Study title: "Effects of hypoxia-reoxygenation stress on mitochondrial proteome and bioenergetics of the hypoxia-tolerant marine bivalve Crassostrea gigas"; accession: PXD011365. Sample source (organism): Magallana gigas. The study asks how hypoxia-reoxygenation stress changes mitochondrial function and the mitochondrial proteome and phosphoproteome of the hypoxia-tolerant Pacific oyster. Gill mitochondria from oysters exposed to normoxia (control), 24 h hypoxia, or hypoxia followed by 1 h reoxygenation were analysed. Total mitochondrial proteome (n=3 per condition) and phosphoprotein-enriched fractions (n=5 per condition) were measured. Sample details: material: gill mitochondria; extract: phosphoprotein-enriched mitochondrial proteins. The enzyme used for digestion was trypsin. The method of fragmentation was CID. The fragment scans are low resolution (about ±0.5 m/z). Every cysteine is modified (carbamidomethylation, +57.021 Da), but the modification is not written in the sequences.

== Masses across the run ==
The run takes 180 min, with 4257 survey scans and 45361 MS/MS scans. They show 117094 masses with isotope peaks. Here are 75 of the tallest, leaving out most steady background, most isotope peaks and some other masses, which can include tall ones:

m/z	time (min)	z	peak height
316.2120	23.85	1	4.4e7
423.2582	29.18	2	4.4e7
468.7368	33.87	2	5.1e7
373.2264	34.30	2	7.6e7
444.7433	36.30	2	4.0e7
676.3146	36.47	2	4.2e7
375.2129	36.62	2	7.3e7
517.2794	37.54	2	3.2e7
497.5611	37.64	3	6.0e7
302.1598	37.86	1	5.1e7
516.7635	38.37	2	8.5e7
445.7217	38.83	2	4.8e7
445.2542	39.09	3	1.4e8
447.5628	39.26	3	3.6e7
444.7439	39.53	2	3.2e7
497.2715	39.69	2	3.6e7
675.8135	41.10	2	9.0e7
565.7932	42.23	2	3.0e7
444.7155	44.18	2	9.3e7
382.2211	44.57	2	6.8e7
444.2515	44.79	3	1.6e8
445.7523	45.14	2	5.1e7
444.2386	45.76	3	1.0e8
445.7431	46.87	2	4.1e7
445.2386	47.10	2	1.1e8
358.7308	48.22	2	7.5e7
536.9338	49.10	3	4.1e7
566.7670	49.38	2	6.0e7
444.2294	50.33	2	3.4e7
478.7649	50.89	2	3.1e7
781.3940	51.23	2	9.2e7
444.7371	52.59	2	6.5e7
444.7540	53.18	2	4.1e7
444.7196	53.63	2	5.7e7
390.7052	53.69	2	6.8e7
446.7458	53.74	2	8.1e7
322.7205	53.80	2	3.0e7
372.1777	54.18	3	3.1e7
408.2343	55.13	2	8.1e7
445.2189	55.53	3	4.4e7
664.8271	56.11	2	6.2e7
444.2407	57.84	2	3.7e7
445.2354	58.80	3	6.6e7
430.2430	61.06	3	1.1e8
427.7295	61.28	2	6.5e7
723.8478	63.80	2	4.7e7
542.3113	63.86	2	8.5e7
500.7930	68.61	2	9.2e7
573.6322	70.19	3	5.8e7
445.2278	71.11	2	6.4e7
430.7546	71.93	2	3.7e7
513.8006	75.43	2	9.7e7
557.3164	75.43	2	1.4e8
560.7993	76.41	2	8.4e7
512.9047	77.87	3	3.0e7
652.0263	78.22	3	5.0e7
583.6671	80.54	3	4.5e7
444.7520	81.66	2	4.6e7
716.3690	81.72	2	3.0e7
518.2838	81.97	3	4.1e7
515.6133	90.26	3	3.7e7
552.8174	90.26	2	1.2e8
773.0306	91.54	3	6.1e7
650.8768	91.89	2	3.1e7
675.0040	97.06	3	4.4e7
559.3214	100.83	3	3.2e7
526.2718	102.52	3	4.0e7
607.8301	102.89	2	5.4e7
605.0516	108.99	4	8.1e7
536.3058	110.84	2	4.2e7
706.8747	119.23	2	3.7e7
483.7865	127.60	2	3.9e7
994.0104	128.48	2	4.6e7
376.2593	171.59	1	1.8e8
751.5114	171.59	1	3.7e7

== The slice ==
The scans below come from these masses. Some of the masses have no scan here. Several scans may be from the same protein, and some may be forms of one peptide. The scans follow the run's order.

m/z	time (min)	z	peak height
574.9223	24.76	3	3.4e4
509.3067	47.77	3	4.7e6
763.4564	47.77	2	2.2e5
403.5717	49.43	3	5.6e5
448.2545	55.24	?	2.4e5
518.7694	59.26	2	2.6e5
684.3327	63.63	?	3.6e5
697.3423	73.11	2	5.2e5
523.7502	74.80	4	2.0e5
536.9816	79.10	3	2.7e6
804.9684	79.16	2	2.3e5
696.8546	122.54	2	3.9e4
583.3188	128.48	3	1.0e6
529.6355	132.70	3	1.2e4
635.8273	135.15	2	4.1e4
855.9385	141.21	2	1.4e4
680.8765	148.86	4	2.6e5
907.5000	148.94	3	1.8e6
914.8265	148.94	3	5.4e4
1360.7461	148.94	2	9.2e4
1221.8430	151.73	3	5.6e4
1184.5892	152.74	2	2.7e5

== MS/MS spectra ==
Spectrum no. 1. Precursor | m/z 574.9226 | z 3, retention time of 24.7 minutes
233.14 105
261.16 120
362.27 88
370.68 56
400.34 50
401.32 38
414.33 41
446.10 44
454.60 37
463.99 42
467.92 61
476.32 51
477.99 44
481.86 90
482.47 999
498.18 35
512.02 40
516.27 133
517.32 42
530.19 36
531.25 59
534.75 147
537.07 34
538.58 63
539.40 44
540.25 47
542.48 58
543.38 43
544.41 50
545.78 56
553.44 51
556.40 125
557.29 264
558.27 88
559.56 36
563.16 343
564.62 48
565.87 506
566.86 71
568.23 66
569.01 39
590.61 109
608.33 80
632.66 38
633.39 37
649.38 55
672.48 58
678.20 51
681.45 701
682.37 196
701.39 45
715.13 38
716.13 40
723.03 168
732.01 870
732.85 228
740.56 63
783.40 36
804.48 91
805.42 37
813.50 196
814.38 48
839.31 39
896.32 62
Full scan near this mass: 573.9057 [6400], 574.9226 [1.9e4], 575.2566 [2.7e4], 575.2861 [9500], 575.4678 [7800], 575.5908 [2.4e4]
Assigned peaks: 233.14 (a2); 261.16 (b2); 362.27 (b3); 414.33 (b8^2+); 545.78 (y10^2+); 563.16 (b12^2+); 681.45 (y13^2+); 723.03 (y14-H2O^2+); 732.01 (y14^2+); 804.48 (y15-H2O^2+); 813.50 (y15^2+); 839.31 (y7); 896.32 (y8)
Possible peptides:
#1 PYTPSSGHGGPSCYQK - 99%
Protein: Reactive oxygen species modulator 1 (A0A8W8N366, Magallana gigas)

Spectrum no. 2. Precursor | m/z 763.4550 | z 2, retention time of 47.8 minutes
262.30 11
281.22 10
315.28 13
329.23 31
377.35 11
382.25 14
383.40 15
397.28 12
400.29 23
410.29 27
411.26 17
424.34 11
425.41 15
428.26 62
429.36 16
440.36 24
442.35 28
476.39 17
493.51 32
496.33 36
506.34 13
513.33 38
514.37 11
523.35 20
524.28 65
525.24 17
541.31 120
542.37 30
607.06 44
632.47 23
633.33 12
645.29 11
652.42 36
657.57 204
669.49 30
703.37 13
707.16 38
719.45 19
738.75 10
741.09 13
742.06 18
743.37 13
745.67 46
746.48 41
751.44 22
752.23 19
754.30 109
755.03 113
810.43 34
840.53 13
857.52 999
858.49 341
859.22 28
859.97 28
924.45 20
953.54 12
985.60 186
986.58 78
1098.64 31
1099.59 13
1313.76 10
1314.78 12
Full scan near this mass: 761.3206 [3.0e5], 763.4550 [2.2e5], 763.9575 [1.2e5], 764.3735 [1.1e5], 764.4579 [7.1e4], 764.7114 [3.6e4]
Assigned peaks: 400.29 (a4); 410.29 (b4-H2O); 428.26 (b4); 429.36 (b4 isotope); 493.51 (y10^2+); 513.33 (a5); 524.28 (b5-NH3); 525.24 (b5-NH3 isotope); 541.31 (b5); 542.37 (b5 isotope); 607.06 (y12^2+); 632.47 (y6); 633.33 (y6 isotope); 652.42 (b6-NH3); 657.57 (y13^2+); 669.49 (b6); 707.16 (y14^2+); 754.30 (parent-H2O^2+); 857.52 (y9); 858.49 (y9 isotope); 985.60 (y10); 986.58 (y10 isotope); 1098.64 (y11); 1099.59 (y11 isotope)
Possible peptides:
#1 IVTNLKPGAGVVTTR - 99%
Protein: 4-hydroxybutyrate coenzyme A transferase (CGI_10010890, K1QUX6, Magallana gigas)

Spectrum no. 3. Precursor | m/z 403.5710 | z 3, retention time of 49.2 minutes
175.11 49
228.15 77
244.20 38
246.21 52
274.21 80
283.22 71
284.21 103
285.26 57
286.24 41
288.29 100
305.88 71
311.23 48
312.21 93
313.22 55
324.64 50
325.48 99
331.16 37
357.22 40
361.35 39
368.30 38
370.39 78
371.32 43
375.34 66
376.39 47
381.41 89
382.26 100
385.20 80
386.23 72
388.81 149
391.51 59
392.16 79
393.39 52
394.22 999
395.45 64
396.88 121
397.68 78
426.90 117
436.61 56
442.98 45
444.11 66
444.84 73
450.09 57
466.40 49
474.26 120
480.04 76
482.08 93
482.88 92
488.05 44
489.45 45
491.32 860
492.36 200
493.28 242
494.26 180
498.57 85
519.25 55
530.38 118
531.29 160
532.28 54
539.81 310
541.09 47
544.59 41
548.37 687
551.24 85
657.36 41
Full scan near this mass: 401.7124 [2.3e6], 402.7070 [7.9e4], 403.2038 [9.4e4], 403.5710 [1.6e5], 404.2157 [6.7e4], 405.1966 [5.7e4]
Assigned peaks: no assignments
Possible peptides: unknown

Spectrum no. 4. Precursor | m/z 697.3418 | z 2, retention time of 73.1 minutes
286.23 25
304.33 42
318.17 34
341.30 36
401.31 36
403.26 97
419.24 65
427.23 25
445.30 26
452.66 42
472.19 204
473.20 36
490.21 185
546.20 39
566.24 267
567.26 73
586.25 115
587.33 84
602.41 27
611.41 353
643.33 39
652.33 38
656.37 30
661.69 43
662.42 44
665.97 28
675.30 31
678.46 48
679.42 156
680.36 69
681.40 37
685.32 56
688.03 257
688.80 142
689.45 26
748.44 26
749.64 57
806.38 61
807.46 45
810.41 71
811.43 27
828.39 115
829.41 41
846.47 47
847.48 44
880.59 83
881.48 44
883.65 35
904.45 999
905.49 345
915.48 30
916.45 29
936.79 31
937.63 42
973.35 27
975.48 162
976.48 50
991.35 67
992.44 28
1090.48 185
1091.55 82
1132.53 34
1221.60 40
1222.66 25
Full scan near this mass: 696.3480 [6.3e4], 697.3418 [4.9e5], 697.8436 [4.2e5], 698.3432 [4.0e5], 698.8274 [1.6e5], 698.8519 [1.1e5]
Assigned peaks: 403.26 (y3); 419.24 (b4); 472.19 (b5-H2O); 473.20 (b5-H2O isotope); 490.21 (b5); 566.24 (y4); 567.26 (y4 isotope); 611.41 (y10^2+); 679.42 (y5); 680.36 (y5 isotope); 688.03 (parent-H2O^2+); 810.41 (b8-H2O); 828.39 (b8); 829.41 (b8 isotope); 904.45 (y7); 905.49 (y7 isotope); 973.35 (b9-H2O); 975.48 (y8); 976.48 (y8 isotope); 991.35 (b9); 992.44 (b9 isotope); 1090.48 (b10 or y9); 1221.60 (y10); 1222.66 (y10 isotope)
Possible peptides:
#1 ATMDAPQIYVER - 99%
Protein: Nucleoside diphosphate kinase homolog 5 (A0A8W8NTA7, Magallana gigas)

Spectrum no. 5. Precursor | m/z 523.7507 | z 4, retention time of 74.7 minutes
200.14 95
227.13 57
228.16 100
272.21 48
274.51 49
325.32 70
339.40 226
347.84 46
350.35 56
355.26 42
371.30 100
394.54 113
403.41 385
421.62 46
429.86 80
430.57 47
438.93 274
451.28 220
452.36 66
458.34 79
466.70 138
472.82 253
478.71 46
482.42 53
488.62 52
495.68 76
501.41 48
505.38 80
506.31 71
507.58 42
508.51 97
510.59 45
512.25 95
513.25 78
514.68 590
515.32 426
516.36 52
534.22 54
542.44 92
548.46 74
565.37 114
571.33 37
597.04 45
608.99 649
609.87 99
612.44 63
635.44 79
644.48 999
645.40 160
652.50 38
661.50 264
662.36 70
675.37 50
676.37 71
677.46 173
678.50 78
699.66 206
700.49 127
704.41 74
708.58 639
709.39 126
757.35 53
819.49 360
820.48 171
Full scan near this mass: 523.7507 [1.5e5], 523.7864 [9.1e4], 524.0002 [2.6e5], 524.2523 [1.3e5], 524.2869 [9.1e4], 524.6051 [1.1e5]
Assigned peaks: 339.40 (b6^2+); 403.41 (b7^2+); 438.93 (b8^2+); 451.28 (b4); 452.36 (b4 isotope); 472.82 (y12^3+); 482.42 (b9^2+); 548.46 (b5); 565.37 (y9^2+); 608.99 (y10^2+); 644.48 (y11^2+); 677.46 (b6); 678.50 (b6 isotope); 704.41 (y6); 708.58 (y12^2+)
Possible peptides:
#1 VHLTPEQASDFYAEHYGK - 99%
Protein: Nucleoside diphosphate kinase homolog 5 (A0A8W8NTA7, Magallana gigas)

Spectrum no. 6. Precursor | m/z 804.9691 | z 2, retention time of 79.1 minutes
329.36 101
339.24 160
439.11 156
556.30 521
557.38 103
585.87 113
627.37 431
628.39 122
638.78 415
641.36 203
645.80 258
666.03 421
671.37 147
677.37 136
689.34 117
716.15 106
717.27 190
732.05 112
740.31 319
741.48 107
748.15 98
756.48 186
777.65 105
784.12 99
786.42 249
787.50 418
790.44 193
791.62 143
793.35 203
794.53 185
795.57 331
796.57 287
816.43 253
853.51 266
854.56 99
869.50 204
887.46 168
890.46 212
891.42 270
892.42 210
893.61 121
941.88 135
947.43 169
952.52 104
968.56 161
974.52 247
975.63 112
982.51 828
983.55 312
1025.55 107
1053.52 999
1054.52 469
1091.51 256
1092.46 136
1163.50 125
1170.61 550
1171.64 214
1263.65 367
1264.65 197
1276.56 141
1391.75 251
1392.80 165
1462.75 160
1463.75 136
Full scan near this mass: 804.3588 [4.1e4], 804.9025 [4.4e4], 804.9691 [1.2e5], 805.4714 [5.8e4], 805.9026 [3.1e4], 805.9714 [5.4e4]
Assigned peaks: 556.30 (y5); 557.38 (y5 isotope); 627.37 (y6); 628.39 (y6 isotope); 641.36 (b5); 732.05 (b13^2+); 740.31 (b6); 741.48 (b6 isotope); 756.48 (y7); 795.57 (parent-H2O^2+); 853.51 (b7); 854.56 (b7 isotope); 869.50 (y8); 968.56 (y9); 982.51 (b8); 983.55 (b8 isotope); 1025.55 (a9); 1053.52 (b9); 1054.52 (b9 isotope); 1263.65 (b11); 1264.65 (b11 isotope); 1391.75 (b12); 1392.80 (b12 isotope); 1462.75 (b13); 1463.75 (b13 isotope)
Possible peptides:
#1 LREIEVIEAPIQAK - 99%
Protein: 4-hydroxybutyrate coenzyme A transferase (CGI_10010890, K1QUX6, Magallana gigas)

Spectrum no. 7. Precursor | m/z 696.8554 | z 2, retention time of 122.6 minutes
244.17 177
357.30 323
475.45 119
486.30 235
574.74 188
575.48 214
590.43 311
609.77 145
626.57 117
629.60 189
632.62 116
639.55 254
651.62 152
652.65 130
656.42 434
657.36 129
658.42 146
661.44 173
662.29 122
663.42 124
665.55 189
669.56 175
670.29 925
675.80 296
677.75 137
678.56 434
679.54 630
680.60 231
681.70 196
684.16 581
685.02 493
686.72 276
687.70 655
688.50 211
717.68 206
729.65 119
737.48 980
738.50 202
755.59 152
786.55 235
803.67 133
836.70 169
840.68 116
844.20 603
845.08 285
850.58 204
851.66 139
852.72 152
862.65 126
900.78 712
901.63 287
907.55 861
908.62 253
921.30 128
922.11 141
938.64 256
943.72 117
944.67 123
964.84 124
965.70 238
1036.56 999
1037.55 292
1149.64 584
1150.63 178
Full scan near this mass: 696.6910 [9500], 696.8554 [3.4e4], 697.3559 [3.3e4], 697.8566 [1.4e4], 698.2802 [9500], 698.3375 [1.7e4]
Assigned peaks: 244.17 (b2); 357.30 (b3); 475.45 (y4); 486.30 (b4); 575.48 (y10^2+); 590.43 (y5); 656.42 (b6); 657.36 (b6 isotope); 687.70 (parent-H2O^2+); 737.48 (y6); 738.50 (y6 isotope); 850.58 (y7); 851.66 (y7 isotope); 907.55 (y8); 908.62 (y8 isotope); 1036.56 (y9); 1037.55 (y9 isotope); 1149.64 (y10); 1150.63 (y10 isotope)
Possible peptides:
#1 NEIEGIFDTLNK - 99%
Protein: Cilia- and flagella-associated protein 43 (CGI_10003145, K1PDE1, Magallana gigas)

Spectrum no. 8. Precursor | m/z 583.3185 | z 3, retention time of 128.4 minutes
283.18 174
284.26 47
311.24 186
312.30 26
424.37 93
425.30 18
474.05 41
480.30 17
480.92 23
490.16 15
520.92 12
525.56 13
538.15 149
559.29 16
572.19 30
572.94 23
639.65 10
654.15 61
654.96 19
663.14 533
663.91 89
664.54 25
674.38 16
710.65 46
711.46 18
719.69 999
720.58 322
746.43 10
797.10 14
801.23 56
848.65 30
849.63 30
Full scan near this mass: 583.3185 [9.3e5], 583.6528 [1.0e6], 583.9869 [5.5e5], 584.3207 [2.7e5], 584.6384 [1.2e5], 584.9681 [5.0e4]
Assigned peaks: 283.18 (a2); 311.24 (b2); 424.37 (b3); 425.30 (b3 isotope); 538.15 (y10^2+); 654.15 (y12-H2O^2+); 663.14 (y12^2+); 710.65 (y13-H2O^2+); 719.69 (y13^2+); 801.23 (y14^2+); 848.65 (y8)
Possible peptides:
#1 FYIYSPEPLHALLGK - 75%
Protein: 4-hydroxybutyrate coenzyme A transferase (CGI_10010890, K1QUX6, Magallana gigas), if the peptide is right

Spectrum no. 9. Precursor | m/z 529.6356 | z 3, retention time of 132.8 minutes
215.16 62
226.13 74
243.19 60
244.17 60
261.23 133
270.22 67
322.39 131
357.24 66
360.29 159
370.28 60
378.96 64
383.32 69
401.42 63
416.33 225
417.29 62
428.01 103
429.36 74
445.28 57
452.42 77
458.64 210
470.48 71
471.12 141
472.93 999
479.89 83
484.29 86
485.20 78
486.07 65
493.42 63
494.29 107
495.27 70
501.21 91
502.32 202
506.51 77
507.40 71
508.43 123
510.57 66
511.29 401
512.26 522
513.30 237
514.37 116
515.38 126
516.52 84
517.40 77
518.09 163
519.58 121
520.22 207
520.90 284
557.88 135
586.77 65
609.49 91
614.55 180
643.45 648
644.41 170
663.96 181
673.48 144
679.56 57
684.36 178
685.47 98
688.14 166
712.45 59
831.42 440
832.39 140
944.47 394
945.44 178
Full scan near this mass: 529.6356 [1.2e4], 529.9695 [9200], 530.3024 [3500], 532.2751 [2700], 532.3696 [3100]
Assigned peaks: 244.17 (y2-NH3); 261.23 (y2); 322.39 (y6^2+); 360.29 (y3); 370.28 (b4); 378.96 (y7^2+); 416.33 (b8^2+); 452.42 (y8^2+); 472.93 (b9^2+); 512.26 (y5-H2O); 557.88 (b11^2+); 609.49 (y11^2+); 614.55 (b12^2+); 643.45 (y6); 644.41 (y6 isotope); 663.96 (b13^2+); 673.48 (y12^2+); 684.36 (b7); 685.47 (b7 isotope); 831.42 (b8); 832.39 (b8 isotope); 944.47 (b9); 945.44 (b9 isotope)
Possible peptides:
#1 AAVQN[+0.9840]AQFIIGLVNK - 65%
#2 AAVQNAQ[+0.9840]FIIGLVNK - 30%
Protein: 4-hydroxybutyrate coenzyme A transferase (CGI_10010890, K1QUX6, Magallana gigas)

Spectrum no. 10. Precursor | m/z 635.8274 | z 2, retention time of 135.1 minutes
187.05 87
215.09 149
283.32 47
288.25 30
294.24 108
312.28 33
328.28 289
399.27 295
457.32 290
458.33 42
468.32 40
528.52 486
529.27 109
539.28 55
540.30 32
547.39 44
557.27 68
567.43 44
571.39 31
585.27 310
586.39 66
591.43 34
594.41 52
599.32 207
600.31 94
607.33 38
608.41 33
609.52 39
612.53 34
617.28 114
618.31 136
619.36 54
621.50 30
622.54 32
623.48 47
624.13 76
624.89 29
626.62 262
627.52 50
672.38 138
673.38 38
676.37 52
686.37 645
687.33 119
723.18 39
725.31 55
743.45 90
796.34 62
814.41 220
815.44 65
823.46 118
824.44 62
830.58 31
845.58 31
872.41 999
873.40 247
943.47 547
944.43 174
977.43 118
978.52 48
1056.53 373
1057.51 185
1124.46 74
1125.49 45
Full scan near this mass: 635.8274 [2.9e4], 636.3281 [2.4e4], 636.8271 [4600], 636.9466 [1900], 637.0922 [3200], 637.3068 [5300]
Assigned peaks: 187.05 (a2); 215.09 (b2); 294.24 (y2); 328.28 (b3); 399.27 (b4); 457.32 (y3); 458.33 (y3 isotope); 529.27 (y9^2+); 557.27 (a5); 567.43 (b5-H2O); 585.27 (b5); 586.39 (b5 isotope); 599.32 (y5); 600.31 (y5 isotope); 626.62 (parent-H2O^2+); 672.38 (b6); 673.38 (b6 isotope); 686.37 (y6); 687.33 (y6 isotope); 725.31 (b7-H2O); 743.45 (b7); 796.34 (b8-H2O); 814.41 (b8); 815.44 (b8 isotope); 872.41 (y7); 873.40 (y7 isotope); 943.47 (y8); 944.43 (y8 isotope); 977.43 (b9); 978.52 (b9 isotope); 1056.53 (y9); 1057.51 (y9 isotope); 1124.46 (b10); 1125.49 (b10 isotope)
Possible peptides:
#1 DVLAWSAAYFK - 99%
Protein: Ropporin-1-like protein (A0A8W8N7B8, Magallana gigas)

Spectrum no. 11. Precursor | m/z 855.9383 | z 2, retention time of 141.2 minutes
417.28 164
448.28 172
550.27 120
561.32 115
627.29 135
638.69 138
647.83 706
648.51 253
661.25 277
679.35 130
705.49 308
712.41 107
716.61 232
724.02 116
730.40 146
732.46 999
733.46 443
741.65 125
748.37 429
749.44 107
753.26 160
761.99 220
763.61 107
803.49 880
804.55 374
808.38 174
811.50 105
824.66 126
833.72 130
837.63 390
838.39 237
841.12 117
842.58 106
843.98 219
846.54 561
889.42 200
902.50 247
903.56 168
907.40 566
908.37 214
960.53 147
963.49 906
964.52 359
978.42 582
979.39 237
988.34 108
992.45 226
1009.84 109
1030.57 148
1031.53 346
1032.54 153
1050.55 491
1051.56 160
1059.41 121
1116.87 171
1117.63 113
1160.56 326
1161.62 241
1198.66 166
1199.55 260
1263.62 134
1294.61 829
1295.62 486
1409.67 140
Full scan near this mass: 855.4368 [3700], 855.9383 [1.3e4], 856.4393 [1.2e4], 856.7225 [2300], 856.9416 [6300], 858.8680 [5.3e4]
Assigned peaks: 550.27 (b5); 661.25 (b6-H2O); 679.35 (b6); 716.61 (y13^2+); 732.46 (y6); 733.46 (y6 isotope); 803.49 (y7); 804.55 (y7 isotope); 808.38 (b7); 846.54 (parent-H2O^2+); 889.42 (b8-H2O); 902.50 (y8); 903.56 (y8 isotope); 907.40 (b8); 908.37 (b8 isotope); 978.42 (b9); 979.39 (b9 isotope); 1031.53 (y9); 1032.54 (y9 isotope); 1160.56 (y10); 1161.62 (y10 isotope)
Possible peptides:
#1 DYTGLEEVAPEVFLK with an M+1 precursor - 90%
Protein: Hemoglobinase (A0A8W8HZE0, Magallana gigas) (or a close relative)

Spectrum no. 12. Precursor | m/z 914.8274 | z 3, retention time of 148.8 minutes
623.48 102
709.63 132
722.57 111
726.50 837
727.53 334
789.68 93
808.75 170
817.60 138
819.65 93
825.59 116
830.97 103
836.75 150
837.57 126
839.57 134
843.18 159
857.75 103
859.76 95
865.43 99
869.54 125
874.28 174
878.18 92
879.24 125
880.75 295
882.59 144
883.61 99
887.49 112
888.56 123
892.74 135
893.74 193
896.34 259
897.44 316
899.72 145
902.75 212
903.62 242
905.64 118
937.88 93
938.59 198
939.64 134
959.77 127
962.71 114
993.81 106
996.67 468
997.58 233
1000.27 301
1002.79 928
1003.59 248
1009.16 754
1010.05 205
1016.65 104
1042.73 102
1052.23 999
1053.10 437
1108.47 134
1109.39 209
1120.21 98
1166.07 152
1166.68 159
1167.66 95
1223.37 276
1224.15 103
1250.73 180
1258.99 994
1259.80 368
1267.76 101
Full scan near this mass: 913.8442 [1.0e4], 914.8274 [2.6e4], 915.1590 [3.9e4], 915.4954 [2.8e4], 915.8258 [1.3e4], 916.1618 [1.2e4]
Assigned peaks: 726.50 (y7); 727.53 (y7 isotope); 817.60 (b16^2+); 825.59 (y8); 869.54 (y18^2+); 874.28 (b17^2+); 902.75 (b18^2+); 959.77 (b19^2+); 996.67 (y10); 997.58 (y10 isotope); 1000.27 (b20-H2O^2+); 1002.79 (y20^2+); 1009.16 (b20^2+); 1052.23 (y21^2+); 1166.68 (y12); 1167.66 (y12 isotope); 1223.37 (y24^2+); 1258.99 (y25^2+); 1267.76 (y13)
Possible peptides:
#1 LIADNLVEDGATIQTGIGNVPAAVLQK + a sodium ion in place of a proton (+21.982 Da) (site open) - 90%
Protein: 4-hydroxybutyrate coenzyme A transferase (CGI_10010890, K1QUX6, Magallana gigas)

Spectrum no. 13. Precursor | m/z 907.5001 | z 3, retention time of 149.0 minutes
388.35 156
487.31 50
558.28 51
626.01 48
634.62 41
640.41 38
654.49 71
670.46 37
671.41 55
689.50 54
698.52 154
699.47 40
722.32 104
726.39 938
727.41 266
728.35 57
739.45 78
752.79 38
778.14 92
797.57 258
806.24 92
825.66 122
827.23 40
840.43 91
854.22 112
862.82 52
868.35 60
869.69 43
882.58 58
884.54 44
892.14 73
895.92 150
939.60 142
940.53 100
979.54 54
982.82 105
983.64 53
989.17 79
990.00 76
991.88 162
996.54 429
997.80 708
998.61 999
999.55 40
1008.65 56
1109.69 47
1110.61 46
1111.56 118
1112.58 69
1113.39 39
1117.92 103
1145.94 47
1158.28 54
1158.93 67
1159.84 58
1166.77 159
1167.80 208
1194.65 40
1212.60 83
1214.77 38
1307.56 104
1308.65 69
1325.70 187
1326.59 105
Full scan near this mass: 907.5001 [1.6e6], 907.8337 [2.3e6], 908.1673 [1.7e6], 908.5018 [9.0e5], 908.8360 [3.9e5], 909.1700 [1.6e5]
Compared with scan 12, this peptide measures about 21.98 Da lighter. The peaks in common include that scan's y7, y8, y10, y12 and y18^2+. Shifted by that mass, divided by the ion's charge: scan 12's b20^2+ to 997.80, y20^2+ to 991.88.
Assigned peaks: 388.35 (y3); 487.31 (y4); 558.28 (y5); 634.62 (y13^2+); 640.41 (b6); 698.52 (y14^2+); 722.32 (b7-NH3); 726.39 (y7); 739.45 (b7); 778.14 (b15^2+); 797.57 (b16-H2O^2+); 825.66 (y8); 854.22 (b17-H2O^2+); 868.35 (b8); 869.69 (y18^2+); 939.60 (y9); 940.53 (y9 isotope); 979.54 (y10-NH3); 991.88 (y20^2+); 996.54 (y10); 997.80 (b20^2+); 1109.69 (y11); 1111.56 (b11); 1112.58 (b11 isotope); 1117.92 (b23^2+); 1166.77 (y12); 1194.65 (b12-H2O); 1212.60 (b12); 1325.70 (b13); 1326.59 (b13 isotope)
Possible peptides:
#1 LIADNLVEDGATIQTGIGNVPAAVLQK - 99%
Protein: 4-hydroxybutyrate coenzyme A transferase (CGI_10010890, K1QUX6, Magallana gigas)

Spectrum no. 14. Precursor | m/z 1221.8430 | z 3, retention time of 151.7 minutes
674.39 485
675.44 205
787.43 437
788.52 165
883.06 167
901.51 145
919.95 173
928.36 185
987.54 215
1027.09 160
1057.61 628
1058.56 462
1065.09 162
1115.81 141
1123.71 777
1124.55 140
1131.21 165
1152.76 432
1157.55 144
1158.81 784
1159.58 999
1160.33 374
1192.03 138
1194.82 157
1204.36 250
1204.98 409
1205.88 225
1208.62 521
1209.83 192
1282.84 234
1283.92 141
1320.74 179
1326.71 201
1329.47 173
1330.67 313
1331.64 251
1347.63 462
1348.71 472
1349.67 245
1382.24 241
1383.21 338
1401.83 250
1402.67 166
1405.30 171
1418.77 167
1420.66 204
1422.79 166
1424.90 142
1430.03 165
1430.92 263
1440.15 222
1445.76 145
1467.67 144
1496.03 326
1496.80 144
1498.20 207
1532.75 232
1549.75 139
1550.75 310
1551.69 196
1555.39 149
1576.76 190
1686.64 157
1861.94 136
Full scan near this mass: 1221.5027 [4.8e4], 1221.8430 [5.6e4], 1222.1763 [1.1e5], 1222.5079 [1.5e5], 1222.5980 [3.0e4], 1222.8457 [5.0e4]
Assigned peaks: 674.39 (y5); 675.44 (y5 isotope); 787.43 (y6); 788.52 (y6 isotope); 987.54 (y8); 1115.81 (y9); 1123.71 (y18^2+); 1158.81 (y19^2+); 1208.62 (y20^2+); 1326.71 (y11-H2O); 1347.63 (b11); 1348.71 (b11 isotope); 1418.77 (b12); 1440.15 (y24^2+); 1445.76 (y12); 1496.03 (b25^2+); 1532.75 (b13-NH3); 1549.75 (b13)
Possible peptides:
#1 LYDFMDDNSFVAMCDCSFTNN[+0.9840]QSIICQNPR - 40%
#2 LYDFMDDNSFVAMCDCSFTN[+0.9840]NQSIICQNPR - 30%
#3 LYDFMDDNSFVAMCDCSFTNNQSIICQNPR with an M+1 precursor - 15%
Protein: 4-hydroxybutyrate coenzyme A transferase (CGI_10010890, K1QUX6, Magallana gigas)

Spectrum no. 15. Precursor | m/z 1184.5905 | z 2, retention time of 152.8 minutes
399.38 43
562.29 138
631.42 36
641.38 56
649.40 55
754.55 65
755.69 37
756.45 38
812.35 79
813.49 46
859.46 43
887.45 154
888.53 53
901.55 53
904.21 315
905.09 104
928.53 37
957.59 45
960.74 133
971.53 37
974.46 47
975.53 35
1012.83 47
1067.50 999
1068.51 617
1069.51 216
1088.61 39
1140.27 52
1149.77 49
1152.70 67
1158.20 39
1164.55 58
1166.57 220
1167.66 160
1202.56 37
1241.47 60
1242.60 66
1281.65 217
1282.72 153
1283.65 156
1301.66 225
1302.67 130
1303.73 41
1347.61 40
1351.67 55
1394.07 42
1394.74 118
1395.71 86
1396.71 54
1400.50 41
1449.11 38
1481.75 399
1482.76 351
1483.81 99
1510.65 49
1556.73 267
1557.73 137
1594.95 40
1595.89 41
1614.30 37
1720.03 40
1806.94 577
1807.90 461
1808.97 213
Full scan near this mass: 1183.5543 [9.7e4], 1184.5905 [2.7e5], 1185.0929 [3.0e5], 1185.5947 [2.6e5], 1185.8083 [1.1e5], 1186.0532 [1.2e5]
Assigned peaks: 562.29 (b5); 641.38 (b6-H2O); 649.40 (y5); 756.45 (b7-H2O); 812.35 (y6); 813.49 (y6 isotope); 859.46 (a8); 887.45 (b8); 888.53 (b8 isotope); 904.21 (y16^2+); 960.74 (y17^2+); 974.46 (b9); 975.53 (b9 isotope); 1067.50 (y9); 1068.51 (y9 isotope); 1166.57 (y10); 1167.66 (y10 isotope); 1202.56 (b11); 1281.65 (y11); 1282.72 (y11 isotope); 1283.65 (b12-H2O); 1301.66 (b12); 1302.67 (b12 isotope); 1394.74 (y12); 1395.71 (y12 isotope); 1481.75 (y13); 1482.76 (y13 isotope); 1556.73 (b15); 1557.73 (b15 isotope); 1594.95 (y14); 1595.89 (y14 isotope); 1806.94 (y16); 1807.90 (y16 isotope)
Possible peptides:
#1 VYDALPDISLDVPSAYTLMER - 99%
Protein: Programmed cell death protein 4 (CGI_10028820, K1QQP1, Magallana gigas)

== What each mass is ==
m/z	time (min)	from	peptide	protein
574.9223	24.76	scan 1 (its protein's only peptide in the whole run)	PYTPSSGHGGPSCYQK	Reactive oxygen species modulator 1 (A0A8W8N366) (rests on one peptide)
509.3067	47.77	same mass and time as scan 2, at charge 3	IVTNLKPGAGVVTTR	4-hydroxybutyrate coenzyme A transferase (K1QUX6)
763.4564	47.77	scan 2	IVTNLKPGAGVVTTR	4-hydroxybutyrate coenzyme A transferase (K1QUX6)
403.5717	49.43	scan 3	unassigned	-
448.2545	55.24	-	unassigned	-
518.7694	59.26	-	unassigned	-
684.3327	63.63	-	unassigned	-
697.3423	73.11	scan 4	ATMDAPQIYVER	Nucleoside diphosphate kinase homolog 5 (A0A8W8NTA7)
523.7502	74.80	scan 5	VHLTPEQASDFYAEHYGK	Nucleoside diphosphate kinase homolog 5 (A0A8W8NTA7)
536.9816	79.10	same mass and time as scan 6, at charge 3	LREIEVIEAPIQAK	4-hydroxybutyrate coenzyme A transferase (K1QUX6)
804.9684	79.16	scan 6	LREIEVIEAPIQAK	4-hydroxybutyrate coenzyme A transferase (K1QUX6)
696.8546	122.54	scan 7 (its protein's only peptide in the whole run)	NEIEGIFDTLNK	Cilia- and flagella-associated protein 43 (K1PDE1) (rests on one peptide)
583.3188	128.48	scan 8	FYIYSPEPLHALLGK (uncertain)	4-hydroxybutyrate coenzyme A transferase (K1QUX6), if the peptide is right
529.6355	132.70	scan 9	AAVQN[+0.9840]AQFIIGLVNK (site uncertain)	4-hydroxybutyrate coenzyme A transferase (K1QUX6)
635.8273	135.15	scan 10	DVLAWSAAYFK	Ropporin-1-like protein (A0A8W8N7B8)
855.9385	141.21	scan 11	DYTGLEEVAPEVFLK with an M+1 precursor	Hemoglobinase (A0A8W8HZE0) (or a close relative)
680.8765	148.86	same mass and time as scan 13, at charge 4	LIADNLVEDGATIQTGIGNVPAAVLQK	4-hydroxybutyrate coenzyme A transferase (K1QUX6)
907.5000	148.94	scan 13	LIADNLVEDGATIQTGIGNVPAAVLQK	4-hydroxybutyrate coenzyme A transferase (K1QUX6)
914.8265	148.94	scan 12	LIADNLVEDGATIQTGIGNVPAAVLQK with a sodium ion in place of a proton (+21.982 Da) (unlocalised)	4-hydroxybutyrate coenzyme A transferase (K1QUX6)
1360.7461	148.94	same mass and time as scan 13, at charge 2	LIADNLVEDGATIQTGIGNVPAAVLQK	4-hydroxybutyrate coenzyme A transferase (K1QUX6)
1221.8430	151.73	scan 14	LYDFMDDNSFVAMCDCSFTNN[+0.9840]QSIICQNPR (modification uncertain)	4-hydroxybutyrate coenzyme A transferase (K1QUX6)
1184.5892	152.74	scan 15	VYDALPDISLDVPSAYTLMER	Programmed cell death protein 4 (K1QQP1)

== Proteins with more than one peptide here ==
- Scans 2, 6, 9, 12, 13 and 14: 5 peptides of 4-hydroxybutyrate coenzyme A transferase (CGI_10010890, K1QUX6, Magallana gigas). These scans cover residues 84-97, 177-191, 235-261, 311-340 and 412-426 of its 479 residues. Scan 8 may belong here too.
- Scans 4 and 5: 2 peptides of Nucleoside diphosphate kinase homolog 5 (A0A8W8NTA7, Magallana gigas). These scans cover residues 6-17 and 50-67 of its 214 residues.